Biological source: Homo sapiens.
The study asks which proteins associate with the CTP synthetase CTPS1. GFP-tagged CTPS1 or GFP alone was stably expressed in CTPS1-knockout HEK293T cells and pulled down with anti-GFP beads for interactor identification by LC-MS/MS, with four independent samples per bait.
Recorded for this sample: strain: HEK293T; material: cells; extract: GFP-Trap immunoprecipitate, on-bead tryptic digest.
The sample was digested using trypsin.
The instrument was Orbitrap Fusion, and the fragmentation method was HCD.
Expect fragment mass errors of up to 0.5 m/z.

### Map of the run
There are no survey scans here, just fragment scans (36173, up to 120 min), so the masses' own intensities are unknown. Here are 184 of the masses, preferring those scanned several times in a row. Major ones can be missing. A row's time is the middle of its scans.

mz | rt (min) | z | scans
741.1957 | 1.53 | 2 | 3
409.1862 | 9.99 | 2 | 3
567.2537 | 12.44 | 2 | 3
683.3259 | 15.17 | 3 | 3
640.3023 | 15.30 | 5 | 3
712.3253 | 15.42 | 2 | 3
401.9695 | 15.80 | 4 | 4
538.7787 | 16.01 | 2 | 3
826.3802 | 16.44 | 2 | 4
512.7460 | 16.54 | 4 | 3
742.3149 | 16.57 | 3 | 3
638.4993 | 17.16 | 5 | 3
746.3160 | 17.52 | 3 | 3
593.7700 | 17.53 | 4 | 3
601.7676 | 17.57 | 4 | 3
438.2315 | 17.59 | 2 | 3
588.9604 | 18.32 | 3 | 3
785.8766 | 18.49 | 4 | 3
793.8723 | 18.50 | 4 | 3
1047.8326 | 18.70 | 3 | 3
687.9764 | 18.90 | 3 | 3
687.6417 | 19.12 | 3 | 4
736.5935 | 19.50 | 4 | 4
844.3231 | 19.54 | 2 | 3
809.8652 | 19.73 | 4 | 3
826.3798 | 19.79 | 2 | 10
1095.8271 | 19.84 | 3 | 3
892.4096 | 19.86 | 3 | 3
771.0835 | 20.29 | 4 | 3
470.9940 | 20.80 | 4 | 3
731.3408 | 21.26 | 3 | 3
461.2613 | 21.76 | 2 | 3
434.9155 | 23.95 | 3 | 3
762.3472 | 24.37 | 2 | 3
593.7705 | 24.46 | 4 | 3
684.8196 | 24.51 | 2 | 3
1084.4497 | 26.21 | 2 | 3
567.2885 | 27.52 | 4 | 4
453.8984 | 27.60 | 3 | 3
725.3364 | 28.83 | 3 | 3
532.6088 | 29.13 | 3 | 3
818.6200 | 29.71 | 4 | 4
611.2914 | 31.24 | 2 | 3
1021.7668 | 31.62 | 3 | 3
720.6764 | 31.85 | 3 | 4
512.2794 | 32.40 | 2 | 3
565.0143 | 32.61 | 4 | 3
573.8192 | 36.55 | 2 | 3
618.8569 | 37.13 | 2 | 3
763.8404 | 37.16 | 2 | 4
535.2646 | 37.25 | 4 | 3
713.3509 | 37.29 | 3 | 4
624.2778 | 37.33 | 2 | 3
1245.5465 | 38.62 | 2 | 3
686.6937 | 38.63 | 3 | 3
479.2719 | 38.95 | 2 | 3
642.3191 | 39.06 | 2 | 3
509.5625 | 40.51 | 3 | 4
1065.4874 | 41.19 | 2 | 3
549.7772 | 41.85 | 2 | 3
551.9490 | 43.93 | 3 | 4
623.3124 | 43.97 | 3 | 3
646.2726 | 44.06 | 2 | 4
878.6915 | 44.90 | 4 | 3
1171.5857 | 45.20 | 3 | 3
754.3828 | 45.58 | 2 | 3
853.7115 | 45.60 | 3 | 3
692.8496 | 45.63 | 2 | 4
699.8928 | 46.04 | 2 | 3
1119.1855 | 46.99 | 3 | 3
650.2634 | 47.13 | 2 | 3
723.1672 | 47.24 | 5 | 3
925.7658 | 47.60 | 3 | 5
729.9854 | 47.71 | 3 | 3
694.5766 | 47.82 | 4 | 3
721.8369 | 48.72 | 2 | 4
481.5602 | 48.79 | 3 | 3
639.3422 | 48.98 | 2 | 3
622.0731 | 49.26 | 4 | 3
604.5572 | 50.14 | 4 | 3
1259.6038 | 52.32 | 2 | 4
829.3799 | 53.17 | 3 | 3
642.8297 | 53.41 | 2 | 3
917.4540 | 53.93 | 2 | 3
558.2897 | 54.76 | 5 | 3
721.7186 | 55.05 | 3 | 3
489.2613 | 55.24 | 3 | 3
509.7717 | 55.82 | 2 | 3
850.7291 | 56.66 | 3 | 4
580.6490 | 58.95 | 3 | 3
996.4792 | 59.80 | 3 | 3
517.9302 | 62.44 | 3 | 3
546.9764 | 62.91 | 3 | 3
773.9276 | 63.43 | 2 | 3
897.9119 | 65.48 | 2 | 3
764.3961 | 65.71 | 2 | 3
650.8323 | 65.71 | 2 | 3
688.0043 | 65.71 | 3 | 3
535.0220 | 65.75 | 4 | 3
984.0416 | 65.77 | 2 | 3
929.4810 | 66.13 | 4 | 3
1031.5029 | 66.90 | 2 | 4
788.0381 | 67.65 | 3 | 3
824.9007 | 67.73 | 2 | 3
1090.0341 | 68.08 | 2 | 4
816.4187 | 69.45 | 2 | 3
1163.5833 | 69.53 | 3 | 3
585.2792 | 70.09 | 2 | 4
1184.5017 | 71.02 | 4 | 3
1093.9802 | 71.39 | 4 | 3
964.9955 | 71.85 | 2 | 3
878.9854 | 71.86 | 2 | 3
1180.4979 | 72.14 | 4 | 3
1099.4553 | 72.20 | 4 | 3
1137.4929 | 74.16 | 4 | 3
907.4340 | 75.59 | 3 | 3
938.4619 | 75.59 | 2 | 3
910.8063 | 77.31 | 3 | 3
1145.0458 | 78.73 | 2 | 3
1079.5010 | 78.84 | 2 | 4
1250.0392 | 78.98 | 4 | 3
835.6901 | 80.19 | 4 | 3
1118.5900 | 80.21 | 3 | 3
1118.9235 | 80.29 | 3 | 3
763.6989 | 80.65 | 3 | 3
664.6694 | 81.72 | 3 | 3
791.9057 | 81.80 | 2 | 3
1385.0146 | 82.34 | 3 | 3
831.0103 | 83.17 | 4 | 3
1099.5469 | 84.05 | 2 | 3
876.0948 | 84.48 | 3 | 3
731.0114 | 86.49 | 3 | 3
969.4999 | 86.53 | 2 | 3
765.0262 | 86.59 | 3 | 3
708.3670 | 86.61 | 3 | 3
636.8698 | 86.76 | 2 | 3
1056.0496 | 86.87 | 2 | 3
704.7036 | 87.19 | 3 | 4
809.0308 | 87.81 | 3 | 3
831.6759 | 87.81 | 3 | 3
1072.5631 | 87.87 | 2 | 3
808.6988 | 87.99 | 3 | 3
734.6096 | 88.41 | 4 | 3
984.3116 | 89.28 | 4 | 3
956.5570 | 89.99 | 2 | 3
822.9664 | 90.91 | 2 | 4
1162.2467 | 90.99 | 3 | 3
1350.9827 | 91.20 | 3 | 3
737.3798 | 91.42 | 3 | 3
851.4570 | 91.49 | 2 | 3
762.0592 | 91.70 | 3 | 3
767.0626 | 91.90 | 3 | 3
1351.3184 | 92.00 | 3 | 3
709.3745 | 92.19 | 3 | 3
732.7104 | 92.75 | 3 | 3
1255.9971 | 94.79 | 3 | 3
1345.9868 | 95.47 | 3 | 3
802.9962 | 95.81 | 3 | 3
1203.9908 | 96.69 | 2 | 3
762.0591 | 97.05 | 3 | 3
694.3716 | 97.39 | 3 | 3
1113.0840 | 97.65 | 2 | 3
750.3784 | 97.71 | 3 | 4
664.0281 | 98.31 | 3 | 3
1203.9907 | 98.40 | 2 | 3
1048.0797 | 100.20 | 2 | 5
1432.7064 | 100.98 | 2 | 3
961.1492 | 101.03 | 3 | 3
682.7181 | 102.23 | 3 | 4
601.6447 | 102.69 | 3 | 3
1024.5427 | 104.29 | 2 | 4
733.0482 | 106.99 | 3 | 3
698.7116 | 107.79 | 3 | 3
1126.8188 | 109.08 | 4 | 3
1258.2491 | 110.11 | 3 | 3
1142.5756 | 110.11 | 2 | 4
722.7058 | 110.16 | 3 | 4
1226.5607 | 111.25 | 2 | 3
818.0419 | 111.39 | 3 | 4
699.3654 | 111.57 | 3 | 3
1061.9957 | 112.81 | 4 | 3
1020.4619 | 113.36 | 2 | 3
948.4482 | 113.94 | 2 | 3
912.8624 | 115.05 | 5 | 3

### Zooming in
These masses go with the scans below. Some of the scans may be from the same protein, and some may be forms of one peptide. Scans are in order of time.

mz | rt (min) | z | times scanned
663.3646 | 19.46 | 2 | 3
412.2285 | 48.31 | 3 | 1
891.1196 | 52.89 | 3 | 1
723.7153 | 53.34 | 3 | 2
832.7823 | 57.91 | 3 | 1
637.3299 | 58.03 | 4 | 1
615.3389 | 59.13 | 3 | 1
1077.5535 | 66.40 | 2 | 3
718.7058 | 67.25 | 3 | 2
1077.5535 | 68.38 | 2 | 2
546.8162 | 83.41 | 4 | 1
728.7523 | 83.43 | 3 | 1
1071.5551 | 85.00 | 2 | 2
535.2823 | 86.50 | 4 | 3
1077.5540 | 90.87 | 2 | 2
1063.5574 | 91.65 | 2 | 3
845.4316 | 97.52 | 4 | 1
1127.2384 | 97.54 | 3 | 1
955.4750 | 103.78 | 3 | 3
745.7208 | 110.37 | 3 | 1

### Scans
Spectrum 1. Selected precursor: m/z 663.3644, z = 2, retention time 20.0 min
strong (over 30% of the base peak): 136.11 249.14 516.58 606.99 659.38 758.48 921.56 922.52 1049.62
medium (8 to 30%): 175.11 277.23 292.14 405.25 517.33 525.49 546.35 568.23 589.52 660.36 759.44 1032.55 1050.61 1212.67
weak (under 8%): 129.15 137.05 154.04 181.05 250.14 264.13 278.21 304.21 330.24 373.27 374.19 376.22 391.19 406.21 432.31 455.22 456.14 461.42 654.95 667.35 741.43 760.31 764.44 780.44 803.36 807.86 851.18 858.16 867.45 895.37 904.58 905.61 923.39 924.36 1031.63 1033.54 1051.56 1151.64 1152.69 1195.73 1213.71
Best candidate: IYQYVINKER
ID confidence: 99%
Protein: CTP synthase 1 (CTPS1, P17812)
Peak identities: 136.11 is immonium Y, 175.11 is y1, 249.14 is a2, 277.23 is b2, 304.21 is y2, 330.24 is y5++, 405.25 is b3, 406.21 is b3 isotope, 432.31 is y3, 461.42 is y7++, 525.49 is y8++, 546.35 is y4, 568.23 is b4, 606.99 is y9++, 659.38 is y5, 660.36 is y5 isotope, 667.35 is b5, 741.43 is y6-NH3, 758.48 is y6, 759.44 is y6 isotope, 780.44 is b6, 904.58 is y7-NH3, 905.61 is y7-NH3 isotope, 921.56 is y7, 922.52 is y7 isotope, 1031.63 is y8-H2O, 1032.55 is y8-NH3, 1033.54 is y8-NH3 isotope, 1049.62 is y8, 1050.61 is y8 isotope, 1151.64 is b9, 1152.69 is b9 isotope, 1195.73 is y9-NH3, 1212.67 is y9, 1213.71 is y9 isotope

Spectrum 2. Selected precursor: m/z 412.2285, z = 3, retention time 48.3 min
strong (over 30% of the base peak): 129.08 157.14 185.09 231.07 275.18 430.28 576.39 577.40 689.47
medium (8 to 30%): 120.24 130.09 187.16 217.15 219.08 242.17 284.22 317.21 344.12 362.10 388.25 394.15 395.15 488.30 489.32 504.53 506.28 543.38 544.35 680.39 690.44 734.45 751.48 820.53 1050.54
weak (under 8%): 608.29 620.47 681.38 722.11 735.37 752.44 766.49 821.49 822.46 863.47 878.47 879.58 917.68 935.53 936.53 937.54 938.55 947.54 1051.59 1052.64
Best candidate: ALDDMISTLKK
ID confidence: 99%
Protein: T-complex protein 1 subunit gamma (CCT3, P49368)
Peak identities: 129.08 is y1-H2O, 157.14 is a2, 185.09 is b2, 275.18 is y2, 388.25 is y3, 489.32 is y4, 576.39 is y5, 577.40 is y5 isotope, 689.47 is y6, 690.44 is y6 isotope, 820.53 is y7, 821.49 is y7 isotope, 935.53 is y8, 936.53 is y8 isotope, 1050.54 is y9, 1051.59 is y9 isotope

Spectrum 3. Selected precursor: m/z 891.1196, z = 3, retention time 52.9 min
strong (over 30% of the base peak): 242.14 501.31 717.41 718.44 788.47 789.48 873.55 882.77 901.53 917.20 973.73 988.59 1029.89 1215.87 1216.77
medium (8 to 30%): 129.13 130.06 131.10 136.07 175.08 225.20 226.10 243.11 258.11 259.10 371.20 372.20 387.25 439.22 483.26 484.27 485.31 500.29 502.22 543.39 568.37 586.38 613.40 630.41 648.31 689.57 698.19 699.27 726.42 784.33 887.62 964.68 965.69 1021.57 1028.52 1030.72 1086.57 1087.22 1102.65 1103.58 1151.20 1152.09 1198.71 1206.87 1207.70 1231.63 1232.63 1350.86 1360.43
Best candidate: LQEEILLSEKQEENSLASEPQTR
ID confidence: 99%
Protein: Chromatin remodeling regulator CECR2 (CECR2, Q9BXF3)
Peak identities: 175.08 is y1, 225.20 is b2-NH3, 242.14 is b2, 371.20 is b3, 387.25 is y3-NH3, 483.26 is b4-NH3 or y4-H2O, 484.27 is y4-NH3, 500.29 is b4, 501.31 is y4, 502.22 is y4 isotope, 613.40 is b5, 630.41 is y5, 717.41 is y6, 718.44 is y6 isotope, 726.42 is b6, 788.47 is y7, 789.48 is y7 isotope, 873.55 is y15++, 901.53 is y8, 917.20 is y16++, 964.68 is y17-H2O++, 973.73 is y17++, 988.59 is y9, 1029.89 is y18++, 1102.65 is y10, 1103.58 is y10 isotope, 1151.20 is y20++, 1198.71 is b21++, 1215.87 is y21++, 1231.63 is y11, 1232.63 is y11 isotope

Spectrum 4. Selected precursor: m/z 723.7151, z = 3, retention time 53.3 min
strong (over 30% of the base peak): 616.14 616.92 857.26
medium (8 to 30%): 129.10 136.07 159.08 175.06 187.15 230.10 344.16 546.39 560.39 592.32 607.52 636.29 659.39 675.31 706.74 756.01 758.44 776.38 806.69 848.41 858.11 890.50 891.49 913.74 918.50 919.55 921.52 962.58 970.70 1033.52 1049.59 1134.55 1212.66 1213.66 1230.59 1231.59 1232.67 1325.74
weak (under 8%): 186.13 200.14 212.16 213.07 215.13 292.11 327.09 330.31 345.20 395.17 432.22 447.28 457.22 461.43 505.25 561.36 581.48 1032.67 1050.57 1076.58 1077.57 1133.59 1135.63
Against scan 1, the neutral mass is about 843.41 Da heavier. The peaks in common include that scan's y3, y4, y5, y6, y7, y7++, y8 and y9.
Best candidate: DNNLTTGKIYQYVINKER
ID confidence: 99%
Protein: CTP synthase 1 (CTPS1, P17812)
Peak identities: 136.07 is immonium Y, 175.06 is y1, 212.16 is b2-H2O, 230.10 is b2, 327.09 is b3-NH3, 344.16 is b3, 432.22 is y3, 457.22 is b4, 461.43 is y7++, 546.39 is y4, 616.14 is b11-H2O++, 659.39 is y5, 706.74 is b12++, 756.01 is b13++ or y12++, 758.44 is y6, 806.69 is y13++, 857.26 is y14++, 913.74 is y15++, 921.52 is y7, 970.70 is y16++, 1049.59 is y8, 1050.57 is y8 isotope, 1212.66 is y9, 1213.66 is y9 isotope, 1230.59 is b11-H2O, 1231.59 is b11-NH3, 1232.67 is b11-NH3 isotope, 1325.74 is y10

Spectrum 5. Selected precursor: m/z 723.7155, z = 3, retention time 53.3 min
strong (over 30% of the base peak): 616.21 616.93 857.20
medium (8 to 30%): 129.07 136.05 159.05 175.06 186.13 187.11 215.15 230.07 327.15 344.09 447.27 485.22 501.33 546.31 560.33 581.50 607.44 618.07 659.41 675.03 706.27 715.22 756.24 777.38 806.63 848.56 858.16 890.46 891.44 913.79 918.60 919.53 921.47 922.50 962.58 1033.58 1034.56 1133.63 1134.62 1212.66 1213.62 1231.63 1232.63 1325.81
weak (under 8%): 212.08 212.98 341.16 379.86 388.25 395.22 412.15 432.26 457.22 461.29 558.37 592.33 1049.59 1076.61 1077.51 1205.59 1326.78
The same precursor as scan 4 and at about the same time. Shared peaks include scan 4's y7, y7++, y8, y9, y10, y13++, y14++ and y15++.
Best candidate: DNNLTTGKIYQYVINKER
ID confidence: 99%
Protein: CTP synthase 1 (CTPS1, P17812)
Peak identities: 136.05 is immonium Y, 175.06 is y1, 212.08 is b2-H2O, 212.98 is b2-NH3, 230.07 is b2, 327.15 is b3-NH3, 344.09 is b3, 379.86 is y6++, 432.26 is y3, 457.22 is b4, 461.29 is y7++, 546.31 is y4, 558.37 is b5, 616.21 is b11-H2O++ or b11-NH3++, 659.41 is y5, 706.27 is b12++, 756.24 is y12++ or b13++, 806.63 is y13++, 857.20 is y14++, 913.79 is y15++, 921.47 is y7, 922.50 is y7 isotope, 1049.59 is y8, 1212.66 is y9, 1213.62 is y9 isotope, 1231.63 is b11-NH3, 1232.63 is b11-NH3 isotope, 1325.81 is y10, 1326.78 is y10 isotope

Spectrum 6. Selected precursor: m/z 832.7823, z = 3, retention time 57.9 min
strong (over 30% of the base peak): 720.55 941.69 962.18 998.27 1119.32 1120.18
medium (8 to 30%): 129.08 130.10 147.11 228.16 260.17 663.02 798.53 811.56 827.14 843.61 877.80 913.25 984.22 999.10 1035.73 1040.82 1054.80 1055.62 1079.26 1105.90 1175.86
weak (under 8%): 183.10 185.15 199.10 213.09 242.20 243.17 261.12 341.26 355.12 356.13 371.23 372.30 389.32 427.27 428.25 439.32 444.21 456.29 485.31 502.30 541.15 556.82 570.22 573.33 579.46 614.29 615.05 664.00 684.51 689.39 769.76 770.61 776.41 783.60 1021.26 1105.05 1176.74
Best candidate: IVSRPEELREDDVGTGAGLLEIK
ID confidence: 99%
Protein: T-complex protein 1 subunit gamma (CCT3, P49368)
Peak identities: 129.08 is y1-H2O, 147.11 is y1, 185.15 is a2, 213.09 is b2, 242.20 is y2-H2O, 243.17 is y2-NH3, 260.17 is y2, 371.23 is y3-H2O, 389.32 is y3, 439.32 is b4-NH3, 456.29 is b4, 485.31 is y4-NH3, 502.30 is y4, 663.02 is b11++, 720.55 is b12++, 798.53 is b14++, 811.56 is b7, 827.14 is p-H2O+++, 843.61 is y16++, 877.80 is b16++, 913.25 is b17++, 941.69 is b18++, 998.27 is b19++, 1021.26 is y19++, 1054.80 is b20++, 1119.32 is b21++, 1175.86 is b22++

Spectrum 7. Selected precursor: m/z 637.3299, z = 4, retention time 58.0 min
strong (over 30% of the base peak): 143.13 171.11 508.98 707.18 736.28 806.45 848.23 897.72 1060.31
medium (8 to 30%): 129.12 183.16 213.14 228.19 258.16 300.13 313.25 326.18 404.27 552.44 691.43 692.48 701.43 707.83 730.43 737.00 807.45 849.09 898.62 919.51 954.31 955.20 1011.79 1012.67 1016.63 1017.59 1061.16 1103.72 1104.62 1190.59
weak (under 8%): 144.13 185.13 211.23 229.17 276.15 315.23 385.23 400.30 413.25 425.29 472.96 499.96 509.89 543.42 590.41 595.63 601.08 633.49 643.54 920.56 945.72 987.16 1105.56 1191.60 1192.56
Best candidate: no reliable match

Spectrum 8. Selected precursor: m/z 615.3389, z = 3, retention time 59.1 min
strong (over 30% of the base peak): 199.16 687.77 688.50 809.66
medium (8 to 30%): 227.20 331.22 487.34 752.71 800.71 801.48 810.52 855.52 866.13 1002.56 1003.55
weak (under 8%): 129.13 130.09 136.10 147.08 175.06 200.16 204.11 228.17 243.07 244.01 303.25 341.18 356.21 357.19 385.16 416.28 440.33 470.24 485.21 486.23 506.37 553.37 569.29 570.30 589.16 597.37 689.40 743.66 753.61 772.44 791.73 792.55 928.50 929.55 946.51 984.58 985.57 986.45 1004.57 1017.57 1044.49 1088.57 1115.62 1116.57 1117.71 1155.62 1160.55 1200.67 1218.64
Best candidate: IINEPTAAAIAYGLDRR
ID confidence: 98%
Protein: Heat shock 70 kDa protein 6 (HSPA6, P17066)
Peak identities: 136.10 is immonium Y, 175.06 is y1, 199.16 is a2, 227.20 is b2, 331.22 is y2, 341.18 is b3, 470.24 is b4, 553.37 is y10++, 687.77 is y13++, 752.71 is y14++, 800.71 is y15-H2O++, 809.66 is y15++, 866.13 is y16++

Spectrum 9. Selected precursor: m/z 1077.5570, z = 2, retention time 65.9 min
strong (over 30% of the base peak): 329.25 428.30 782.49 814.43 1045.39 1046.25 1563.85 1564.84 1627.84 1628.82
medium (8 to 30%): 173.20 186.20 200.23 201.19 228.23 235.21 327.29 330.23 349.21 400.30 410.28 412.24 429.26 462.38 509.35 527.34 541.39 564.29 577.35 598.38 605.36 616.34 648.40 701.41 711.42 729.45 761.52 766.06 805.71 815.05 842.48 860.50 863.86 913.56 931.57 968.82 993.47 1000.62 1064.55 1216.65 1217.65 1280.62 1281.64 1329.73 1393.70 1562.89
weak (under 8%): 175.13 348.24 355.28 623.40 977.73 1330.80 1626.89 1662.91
Best candidate: TVQVVPHITDAIQEW[+15.9949]VM[+15.9949]R
ID confidence: 70%
Other contenders: another sequence or form, 30%
Protein: CTP synthase 1 (CTPS1, P17812), if the peptide is right
Peak identities: 173.20 is a2, 175.13 is y1, 201.19 is b2, 329.25 is b3, 400.30 is a4, 410.28 is b4-H2O, 428.30 is b4, 429.26 is b4 isotope, 509.35 is b5-H2O, 527.34 is b5, 605.36 is y4-H2O, 623.40 is y4, 761.52 is b7, 766.06 is y12++, 814.43 is y13++, 913.56 is y15++, 977.73 is y16++, 993.47 is y7, 1064.55 is y8, 1280.62 is y10, 1281.64 is y10 isotope, 1393.70 is y11, 1627.84 is y13, 1628.82 is y13 isotope

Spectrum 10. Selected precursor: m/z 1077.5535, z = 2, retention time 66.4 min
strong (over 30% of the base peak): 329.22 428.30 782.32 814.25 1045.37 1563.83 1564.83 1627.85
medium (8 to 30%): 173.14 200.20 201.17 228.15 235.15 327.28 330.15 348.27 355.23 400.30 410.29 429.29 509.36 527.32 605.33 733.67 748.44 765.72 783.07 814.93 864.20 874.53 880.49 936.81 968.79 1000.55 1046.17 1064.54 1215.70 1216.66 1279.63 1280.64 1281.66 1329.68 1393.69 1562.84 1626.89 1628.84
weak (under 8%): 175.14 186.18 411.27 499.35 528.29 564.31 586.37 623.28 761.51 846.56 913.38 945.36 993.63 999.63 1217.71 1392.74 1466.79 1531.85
Best candidate: TVQVVPHITDAIQEW[+15.9949]VM[+15.9949]R
ID confidence: 75%
Other contenders: another sequence or form, 25%
Protein: CTP synthase 1 (CTPS1, P17812), if the peptide is right
Peak identities: 173.14 is a2, 175.14 is y1, 201.17 is b2, 329.22 is b3, 400.30 is a4, 410.29 is b4-H2O, 428.30 is b4, 429.29 is b4 isotope, 499.35 is a5, 509.36 is b5-H2O, 527.32 is b5, 528.29 is b5 isotope, 605.33 is y4-H2O, 623.28 is y4, 761.51 is b7, 814.25 is y13++, 846.56 is a8, 864.20 is y14++, 874.53 is b8, 880.49 is y6, 913.38 is y15++, 993.63 is y7, 1064.54 is y8, 1280.64 is y10, 1281.66 is y10 isotope, 1393.69 is y11, 1531.85 is b14, 1627.85 is y13, 1628.84 is y13 isotope

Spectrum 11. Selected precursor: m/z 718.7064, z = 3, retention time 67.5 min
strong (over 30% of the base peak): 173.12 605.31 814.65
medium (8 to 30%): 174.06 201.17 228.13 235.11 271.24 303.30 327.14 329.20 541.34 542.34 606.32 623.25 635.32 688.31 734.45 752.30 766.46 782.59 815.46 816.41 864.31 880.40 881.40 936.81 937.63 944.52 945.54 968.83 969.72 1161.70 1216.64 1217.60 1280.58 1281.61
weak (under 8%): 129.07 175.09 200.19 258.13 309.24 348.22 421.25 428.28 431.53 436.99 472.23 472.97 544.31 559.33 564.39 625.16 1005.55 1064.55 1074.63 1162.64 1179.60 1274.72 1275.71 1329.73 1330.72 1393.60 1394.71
Best candidate: TVQVVPHITDAIQEW[+15.9949]VM[+15.9949]R
ID confidence: 75%
Other contenders: another sequence or form, 25%
Protein: CTP synthase 1 (CTPS1, P17812), if the peptide is right
Peak identities: 173.12 is a2, 201.17 is b2, 329.20 is b3, 421.25 is y3, 428.28 is b4, 605.31 is y4-H2O, 623.25 is y4, 688.31 is y11-H2O++, 752.30 is y5, 814.65 is y13++, 864.31 is y14++, 880.40 is y6, 881.40 is y6 isotope, 1064.55 is y8, 1161.70 is b11, 1162.64 is b11 isotope, 1179.60 is y9, 1274.72 is b12, 1275.71 is b12 isotope, 1280.58 is y10, 1281.61 is y10 isotope, 1393.60 is y11, 1394.71 is y11 isotope

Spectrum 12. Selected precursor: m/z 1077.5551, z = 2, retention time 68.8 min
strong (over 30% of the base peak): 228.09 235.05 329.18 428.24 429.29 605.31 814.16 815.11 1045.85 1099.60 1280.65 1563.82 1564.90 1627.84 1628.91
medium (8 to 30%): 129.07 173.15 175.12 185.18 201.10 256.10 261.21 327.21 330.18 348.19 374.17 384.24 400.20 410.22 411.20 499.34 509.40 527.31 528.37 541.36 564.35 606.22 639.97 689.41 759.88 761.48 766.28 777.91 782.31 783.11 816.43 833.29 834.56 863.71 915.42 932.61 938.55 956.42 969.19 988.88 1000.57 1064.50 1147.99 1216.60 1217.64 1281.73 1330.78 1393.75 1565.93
Best candidate: no reliable match

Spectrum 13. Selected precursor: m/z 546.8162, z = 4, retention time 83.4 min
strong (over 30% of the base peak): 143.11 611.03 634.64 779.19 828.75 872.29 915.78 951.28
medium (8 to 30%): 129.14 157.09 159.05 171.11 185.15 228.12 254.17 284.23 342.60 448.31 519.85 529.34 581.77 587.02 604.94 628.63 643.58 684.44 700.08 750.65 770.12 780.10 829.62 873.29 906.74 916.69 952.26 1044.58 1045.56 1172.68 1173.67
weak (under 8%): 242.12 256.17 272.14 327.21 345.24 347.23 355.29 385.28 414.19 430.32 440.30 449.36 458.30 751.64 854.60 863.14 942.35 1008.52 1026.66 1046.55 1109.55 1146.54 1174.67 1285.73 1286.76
Best candidate: GIIASSVGTILKSCGLHVTSIK
ID confidence: 99%
Protein: CTP synthase 1 (CTPS1, P17812)
Peak identities: 129.14 is y1-H2O, 143.11 is a2, 171.11 is b2, 242.12 is y2-H2O, 256.17 is a3, 284.23 is b3, 327.21 is a4, 347.23 is y3, 355.29 is b4, 430.32 is y4-H2O, 448.31 is y4, 449.36 is y4 isotope, 519.85 is y15+++, 529.34 is b6, 581.77 is y17+++, 587.02 is y11++, 611.03 is y18+++, 634.64 is y19+++, 643.58 is y12++, 684.44 is y6, 700.08 is y13++, 750.65 is y14++, 770.12 is y15-H2O++, 779.19 is y15++, 828.75 is y16++, 854.60 is y8, 863.14 is y17-H2O++, 872.29 is y17++, 906.74 is y18-H2O++, 915.78 is y18++, 951.28 is y19++, 1026.66 is y10-H2O, 1044.58 is y10, 1045.56 is y10 isotope, 1172.68 is y11, 1173.67 is y11 isotope, 1285.73 is y12, 1286.76 is y12 isotope

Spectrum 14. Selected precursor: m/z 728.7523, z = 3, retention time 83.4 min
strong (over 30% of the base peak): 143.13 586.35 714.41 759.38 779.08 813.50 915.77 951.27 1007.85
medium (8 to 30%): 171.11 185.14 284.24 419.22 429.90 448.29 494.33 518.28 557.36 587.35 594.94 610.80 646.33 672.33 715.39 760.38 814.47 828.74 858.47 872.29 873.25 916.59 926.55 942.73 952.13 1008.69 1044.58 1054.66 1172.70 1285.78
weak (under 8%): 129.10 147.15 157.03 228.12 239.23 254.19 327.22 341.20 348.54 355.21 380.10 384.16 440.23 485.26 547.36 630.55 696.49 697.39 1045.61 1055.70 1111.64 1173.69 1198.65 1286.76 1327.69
Same neutral mass as scan 13, in a different charge state and at about the same time. The peaks in common include scan 13's y11, y12, y15++, y16++, y17++, y18++, y18+++ and y19++.
Best candidate: GIIASSVGTILKSCGLHVTSIK
ID confidence: 99%
Protein: CTP synthase 1 (CTPS1, P17812)
Peak identities: 129.10 is y1-H2O, 143.13 is a2, 147.15 is y1, 171.11 is b2, 284.24 is b3, 327.22 is a4, 355.21 is b4, 448.29 is y4, 547.36 is y5, 610.80 is y18+++, 672.33 is y20+++, 779.08 is y15++, 828.74 is y16++, 872.29 is y17++, 915.77 is y18++, 951.27 is y19++, 1007.85 is y20++, 1044.58 is y10, 1045.61 is y10 isotope, 1172.70 is y11, 1173.69 is y11 isotope, 1285.78 is y12, 1286.76 is y12 isotope

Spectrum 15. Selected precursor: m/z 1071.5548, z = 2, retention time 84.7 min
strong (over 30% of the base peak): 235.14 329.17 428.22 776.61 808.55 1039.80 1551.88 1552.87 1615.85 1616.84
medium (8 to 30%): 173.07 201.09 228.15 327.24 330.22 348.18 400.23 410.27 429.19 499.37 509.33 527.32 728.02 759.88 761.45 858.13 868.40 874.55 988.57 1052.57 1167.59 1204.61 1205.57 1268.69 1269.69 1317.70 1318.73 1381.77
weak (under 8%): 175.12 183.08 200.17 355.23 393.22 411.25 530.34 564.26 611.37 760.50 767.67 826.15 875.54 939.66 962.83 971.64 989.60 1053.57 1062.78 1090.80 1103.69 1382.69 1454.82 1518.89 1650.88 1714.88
Best candidate: TVQVVPHITDAIQEW[+3.9949]VM[+15.9949]R
ID confidence: 85%
Other contenders: another sequence or form, 15%
Protein: CTP synthase 1 (CTPS1, P17812)
Peak identities: 173.07 is a2, 175.12 is y1, 183.08 is b2-H2O, 201.09 is b2, 329.17 is b3, 400.23 is a4, 410.27 is b4-H2O, 428.22 is b4, 429.19 is b4 isotope, 499.37 is a5, 509.33 is b5-H2O, 527.32 is b5, 611.37 is y4, 759.88 is y12++, 761.45 is b7, 808.55 is y13++, 858.13 is y14++, 868.40 is y6, 874.55 is b8, 875.54 is b8 isotope, 971.64 is y16++, 1052.57 is y8, 1053.57 is y8 isotope, 1090.80 is b10, 1167.59 is y9, 1268.69 is y10, 1269.69 is y10 isotope, 1381.77 is y11, 1382.69 is y11 isotope, 1518.89 is y12, 1615.85 is y13, 1616.84 is y13 isotope, 1714.88 is y14

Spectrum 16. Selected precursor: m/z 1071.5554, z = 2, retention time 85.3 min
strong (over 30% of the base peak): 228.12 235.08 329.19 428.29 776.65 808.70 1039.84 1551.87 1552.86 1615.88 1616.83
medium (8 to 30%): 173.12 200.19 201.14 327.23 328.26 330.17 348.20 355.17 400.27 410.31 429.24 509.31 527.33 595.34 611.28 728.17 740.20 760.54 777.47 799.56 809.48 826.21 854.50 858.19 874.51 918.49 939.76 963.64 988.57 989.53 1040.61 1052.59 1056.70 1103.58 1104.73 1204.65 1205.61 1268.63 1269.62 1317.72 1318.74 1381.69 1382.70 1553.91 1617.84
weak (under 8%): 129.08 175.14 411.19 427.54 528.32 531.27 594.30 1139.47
Same precursor as scan 15. The peaks in common include that scan's y1, y4, y8, y10, y11, y13, y13++ and y14++.
Best candidate: TVQVVPHITDAIQEW[+3.9949]VM[+15.9949]R
ID confidence: 85%
Other contenders: another sequence or form, 15%
Protein: CTP synthase 1 (CTPS1, P17812)
Peak identities: 173.12 is a2, 175.14 is y1, 201.14 is b2, 329.19 is b3, 400.27 is a4, 410.31 is b4-H2O, 428.29 is b4, 429.24 is b4 isotope, 509.31 is b5-H2O, 527.33 is b5, 528.32 is b5 isotope, 594.30 is y4-NH3, 611.28 is y4, 799.56 is y13-H2O++, 808.70 is y13++, 858.19 is y14++, 874.51 is b8, 1052.59 is y8, 1268.63 is y10, 1269.62 is y10 isotope, 1381.69 is y11, 1382.70 is y11 isotope, 1615.88 is y13, 1616.83 is y13 isotope

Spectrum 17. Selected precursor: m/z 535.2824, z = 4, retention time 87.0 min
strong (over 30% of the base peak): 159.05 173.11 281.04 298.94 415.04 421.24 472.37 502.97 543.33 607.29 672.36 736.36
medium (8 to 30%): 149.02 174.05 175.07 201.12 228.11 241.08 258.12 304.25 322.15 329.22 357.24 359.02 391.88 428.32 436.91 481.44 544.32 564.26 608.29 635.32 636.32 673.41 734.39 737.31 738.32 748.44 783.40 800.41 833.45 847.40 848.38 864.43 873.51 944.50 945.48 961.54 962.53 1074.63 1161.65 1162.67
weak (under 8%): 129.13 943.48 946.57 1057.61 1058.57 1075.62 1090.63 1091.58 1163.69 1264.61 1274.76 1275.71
Against scan 15, this peptide measures about 3.99 Da lighter. Shared peaks include that scan's b2, b3, b4, b10 and y1. Moved by the same mass: scan 15's y4 to 607.29, y6 to 864.43, y10 to 1264.61.
Best candidate: TVQVVPHITDAIQEWVM[+15.9949]R
ID confidence: 99%
Protein: CTP synthase 1 (CTPS1, P17812)
Peak identities: 159.05 is immonium W, 173.11 is a2, 175.07 is y1, 201.12 is b2, 322.15 is y2, 329.22 is b3, 421.24 is y3, 428.32 is b4, 607.29 is y4, 608.29 is y4 isotope, 736.36 is y5, 737.31 is y5 isotope, 864.43 is y6, 1090.63 is b10, 1091.58 is b10 isotope, 1161.65 is b11, 1162.67 is b11 isotope, 1264.61 is y10, 1274.76 is b12

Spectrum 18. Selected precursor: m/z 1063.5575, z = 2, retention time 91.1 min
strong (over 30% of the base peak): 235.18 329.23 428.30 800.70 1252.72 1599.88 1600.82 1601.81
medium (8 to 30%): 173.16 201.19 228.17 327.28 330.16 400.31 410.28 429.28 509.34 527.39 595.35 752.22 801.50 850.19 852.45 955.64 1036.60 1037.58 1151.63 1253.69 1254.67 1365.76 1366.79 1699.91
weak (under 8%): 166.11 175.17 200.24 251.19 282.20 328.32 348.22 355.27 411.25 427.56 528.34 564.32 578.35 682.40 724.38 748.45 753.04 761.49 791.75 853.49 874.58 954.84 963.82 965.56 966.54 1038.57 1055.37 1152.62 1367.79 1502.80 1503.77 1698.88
Relative to scan 15, the neutral mass is about 15.99 Da lighter. Recurring here: scan 15's b2, b3, b4, b5, b7, b8 and y1. Moved by the same mass: that scan's y4 to 595.35, y6 to 852.45, y8 to 1036.60, y9 to 1151.63, y10 to 1252.72.
Best candidate: TVQVVPHITDAIQEW[+3.9949]VMR
ID confidence: 85%
Other contenders: another sequence or form, 15%
Protein: CTP synthase 1 (CTPS1, P17812)
Peak identities: 173.16 is a2, 175.17 is y1, 201.19 is b2, 329.23 is b3, 400.31 is a4, 410.28 is b4-H2O, 428.30 is b4, 429.28 is b4 isotope, 509.34 is b5-H2O, 527.39 is b5, 528.34 is b5 isotope, 578.35 is y4-NH3, 595.35 is y4, 724.38 is y5, 752.22 is y12++, 761.49 is b7, 800.70 is y13++, 850.19 is y14++, 852.45 is y6, 853.49 is y6 isotope, 874.58 is b8, 963.82 is y16++, 965.56 is y7, 966.54 is y7 isotope, 1036.60 is y8, 1037.58 is y8 isotope, 1151.63 is y9, 1152.62 is y9 isotope, 1252.72 is y10, 1253.69 is y10 isotope, 1365.76 is y11, 1366.79 is y11 isotope, 1502.80 is y12, 1503.77 is y12 isotope, 1599.88 is y13, 1600.82 is y13 isotope, 1698.88 is y14

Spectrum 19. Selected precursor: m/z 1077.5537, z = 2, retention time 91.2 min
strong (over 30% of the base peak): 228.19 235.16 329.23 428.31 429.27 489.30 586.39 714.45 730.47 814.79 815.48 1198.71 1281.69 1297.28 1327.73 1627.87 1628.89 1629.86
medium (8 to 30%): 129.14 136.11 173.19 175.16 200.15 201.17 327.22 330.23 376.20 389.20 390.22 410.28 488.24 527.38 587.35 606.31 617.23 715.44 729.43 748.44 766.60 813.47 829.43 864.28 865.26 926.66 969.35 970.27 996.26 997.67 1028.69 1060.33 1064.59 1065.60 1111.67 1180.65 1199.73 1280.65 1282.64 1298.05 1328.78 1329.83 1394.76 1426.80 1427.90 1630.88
Relative to scan 17, the neutral mass is about 15.99 Da heavier. Recurring here: that scan's b2, b3, b4 and y1. Shifted by that mass: scan 17's y10 to 1280.65.
Best candidate: TVQVVPHITDAIQEW[+31.9898]VMR
ID confidence: 60%
Other contenders: TVQVVPHITDAIQEWVM[+31.9898]R, 20%; another sequence or form, 20%
These differ only in where the modification sits.
Protein: CTP synthase 1 (CTPS1, P17812)
Peak identities, assuming the first: 173.19 is a2, 175.16 is y1, 201.17 is b2, 329.23 is b3, 410.28 is b4-H2O, 428.31 is b4, 429.27 is b4 isotope, 527.38 is b5, 606.31 is b6-H2O or y4-NH3, 814.79 is y13++, 864.28 is y14++, 1064.59 is y8, 1280.65 is y10, 1627.87 is y13

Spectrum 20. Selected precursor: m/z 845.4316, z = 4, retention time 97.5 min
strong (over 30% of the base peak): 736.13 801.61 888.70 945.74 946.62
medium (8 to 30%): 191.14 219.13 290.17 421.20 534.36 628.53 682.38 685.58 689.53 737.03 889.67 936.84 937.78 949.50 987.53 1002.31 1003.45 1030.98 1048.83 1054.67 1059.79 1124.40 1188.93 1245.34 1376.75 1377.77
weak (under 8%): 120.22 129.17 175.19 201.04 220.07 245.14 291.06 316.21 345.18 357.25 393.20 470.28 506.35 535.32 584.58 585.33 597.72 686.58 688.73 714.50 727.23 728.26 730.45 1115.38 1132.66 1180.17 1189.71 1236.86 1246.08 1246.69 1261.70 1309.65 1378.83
Best candidate: AFAMIIDKLEEDINSSMTNSTAASRPPVTLR
ID confidence: 99%
Protein: Poly(rC)-binding protein 1 (PCBP1, Q15365)
Peak identities: 120.22 is immonium F, 175.19 is y1, 191.14 is a2, 201.04 is b2-H2O, 219.13 is b2, 290.17 is b3, 393.20 is a4, 421.20 is b4, 470.28 is y4-H2O, 506.35 is a5, 534.36 is b5, 535.32 is b5 isotope, 585.33 is y5, 628.53 is y12++, 682.38 is y6, 685.58 is y13++, 736.13 is y14++, 801.61 is y15++, 888.70 is y17++, 945.74 is y18++, 949.50 is y26+++, 1002.31 is y19++, 1059.79 is y20++, 1124.40 is y21++, 1132.66 is b10, 1188.93 is y22++, 1245.34 is y23++, 1261.70 is b11, 1376.75 is b12, 1377.77 is b12 isotope

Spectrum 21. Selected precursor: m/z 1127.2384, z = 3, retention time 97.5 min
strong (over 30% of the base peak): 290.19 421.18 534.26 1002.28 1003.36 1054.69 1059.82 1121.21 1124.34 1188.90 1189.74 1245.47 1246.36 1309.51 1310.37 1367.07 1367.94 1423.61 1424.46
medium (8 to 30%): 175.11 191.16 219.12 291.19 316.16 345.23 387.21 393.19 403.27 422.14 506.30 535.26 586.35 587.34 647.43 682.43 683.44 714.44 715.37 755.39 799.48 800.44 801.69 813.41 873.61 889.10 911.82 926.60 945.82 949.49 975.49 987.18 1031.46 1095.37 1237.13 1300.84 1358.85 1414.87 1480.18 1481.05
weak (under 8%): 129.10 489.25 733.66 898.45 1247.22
Best candidate: AFAMIIDKLEEDINSSMTN[+0.9840]STAASRPPVTLR
ID confidence: 40%
Other contenders: AFAMIIDKLEEDIN[+0.9840]SSMTNSTAASRPPVTLR, 20%; another sequence or form, 40%
These differ only in where the modification sits.
Protein: Poly(rC)-binding protein 1 (PCBP1, Q15365), if the peptide is right
Peak identities, assuming the first: 175.11 is y1, 191.16 is a2, 219.12 is b2, 290.19 is b3, 393.19 is a4, 421.18 is b4, 422.14 is b4 isotope, 506.30 is a5, 534.26 is b5, 535.26 is b5 isotope, 647.43 is b6, 682.43 is y6, 683.44 is y6 isotope, 873.61 is y24+++, 889.10 is y17++, 911.82 is y25+++, 945.82 is y18++ or b17-H2O++, 949.49 is y26+++, 987.18 is y27+++, 1002.28 is y19++, 1059.82 is y20++, 1121.21 is p-H2O+++, 1124.34 is y21++, 1188.90 is y22++, 1245.47 is y23++, 1300.84 is y24-H2O++, 1309.51 is y24++, 1367.07 is y25++, 1414.87 is y26-H2O++, 1423.61 is y26++, 1480.18 is y27++

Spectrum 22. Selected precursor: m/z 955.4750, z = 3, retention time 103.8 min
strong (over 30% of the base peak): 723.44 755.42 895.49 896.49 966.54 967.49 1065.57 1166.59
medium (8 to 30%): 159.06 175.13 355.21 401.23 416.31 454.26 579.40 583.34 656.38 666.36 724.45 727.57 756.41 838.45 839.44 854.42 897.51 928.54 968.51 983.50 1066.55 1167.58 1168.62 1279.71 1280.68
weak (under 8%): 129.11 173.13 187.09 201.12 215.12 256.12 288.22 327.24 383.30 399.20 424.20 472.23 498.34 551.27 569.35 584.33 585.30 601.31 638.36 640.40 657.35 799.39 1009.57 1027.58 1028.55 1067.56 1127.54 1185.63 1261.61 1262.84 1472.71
Best candidate: not identified

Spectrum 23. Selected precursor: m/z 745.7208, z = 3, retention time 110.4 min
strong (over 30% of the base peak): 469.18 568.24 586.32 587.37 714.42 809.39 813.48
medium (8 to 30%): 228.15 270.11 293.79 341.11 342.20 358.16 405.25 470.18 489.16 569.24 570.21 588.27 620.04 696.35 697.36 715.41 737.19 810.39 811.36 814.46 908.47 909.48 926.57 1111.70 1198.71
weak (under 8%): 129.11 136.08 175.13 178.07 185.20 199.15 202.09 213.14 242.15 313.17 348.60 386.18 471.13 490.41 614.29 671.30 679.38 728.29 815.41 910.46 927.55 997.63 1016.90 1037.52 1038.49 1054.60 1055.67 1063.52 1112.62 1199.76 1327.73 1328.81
Best candidate: KLPQFCAHLCN[+0.9840]AVIGYLSTR
ID confidence: 40%
Other contenders: KLPQ[+0.9840]FCAHLCNAVIGYLSTR, 15%; another sequence or form, 45%
These differ only in where the modification sits.
Protein: Nucleolar protein 9 (NOP9, Q86U38), if the peptide is right
Peak identities, assuming the first: 136.08 is immonium Y, 175.13 is y1, 242.15 is b2, 348.60 is y6++, 405.25 is y7++, 586.32 is a5, 614.29 is b5, 620.04 is b11-H2O++, 679.38 is y6-NH3, 696.35 is y6, 809.39 is y7, 810.39 is y7 isotope, 908.47 is y8, 997.63 is y18++, 1038.49 is b9, 1327.73 is b12, 1328.81 is b12 isotope

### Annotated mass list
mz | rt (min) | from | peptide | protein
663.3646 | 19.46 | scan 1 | IYQYVINKER | CTPS1
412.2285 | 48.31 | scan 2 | ALDDMISTLKK | CCT3
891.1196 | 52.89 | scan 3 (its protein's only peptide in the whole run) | LQEEILLSEKQEENSLASEPQTR | CECR2 (rests on one peptide)
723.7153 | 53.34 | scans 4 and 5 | DNNLTTGKIYQYVINKER | CTPS1
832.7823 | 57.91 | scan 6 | IVSRPEELREDDVGTGAGLLEIK | CCT3
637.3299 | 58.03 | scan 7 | unassigned | -
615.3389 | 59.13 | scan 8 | IINEPTAAAIAYGLDRR | HSPA6
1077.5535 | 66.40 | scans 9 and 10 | TVQVVPHITDAIQEW[+15.9949]VM[+15.9949]R (uncertain) | CTPS1, if the peptide is right
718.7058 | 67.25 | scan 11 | TVQVVPHITDAIQEW[+15.9949]VM[+15.9949]R (uncertain) | CTPS1, if the peptide is right
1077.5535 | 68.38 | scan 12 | unassigned | -
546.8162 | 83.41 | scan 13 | GIIASSVGTILKSCGLHVTSIK | CTPS1
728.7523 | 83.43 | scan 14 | GIIASSVGTILKSCGLHVTSIK | CTPS1
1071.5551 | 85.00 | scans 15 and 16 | TVQVVPHITDAIQEW[+3.9949]VM[+15.9949]R | CTPS1
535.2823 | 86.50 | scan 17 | TVQVVPHITDAIQEWVM[+15.9949]R | CTPS1
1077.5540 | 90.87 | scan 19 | TVQVVPHITDAIQEW[+31.9898]VMR (site uncertain) | CTPS1
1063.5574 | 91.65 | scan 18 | TVQVVPHITDAIQEW[+3.9949]VMR | CTPS1
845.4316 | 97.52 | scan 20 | AFAMIIDKLEEDINSSMTNSTAASRPPVTLR | PCBP1
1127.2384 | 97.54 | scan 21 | AFAMIIDKLEEDINSSMTN[+0.9840]STAASRPPVTLR (only a guess) | PCBP1, if the peptide is right
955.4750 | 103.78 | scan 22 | unassigned | -
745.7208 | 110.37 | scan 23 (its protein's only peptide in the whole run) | KLPQFCAHLCN[+0.9840]AVIGYLSTR (only a guess) | NOP9, if the peptide is right (rests on one peptide)

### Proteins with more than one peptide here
- Scans 1, 4, 5, 13, 14, 15, 16, 17, 18 and 19: 4 peptides of CTP synthase 1 (CTPS1, P17812). These scans cover residues 17-38, 85-102 and 110-127 of its 591 residues. Scans 9, 10 and 11 may belong here too.
- Scans 2 and 6: 2 peptides of T-complex protein 1 subunit gamma (CCT3, P49368). These scans cover residues 129-139 and 331-353 of its 545 residues.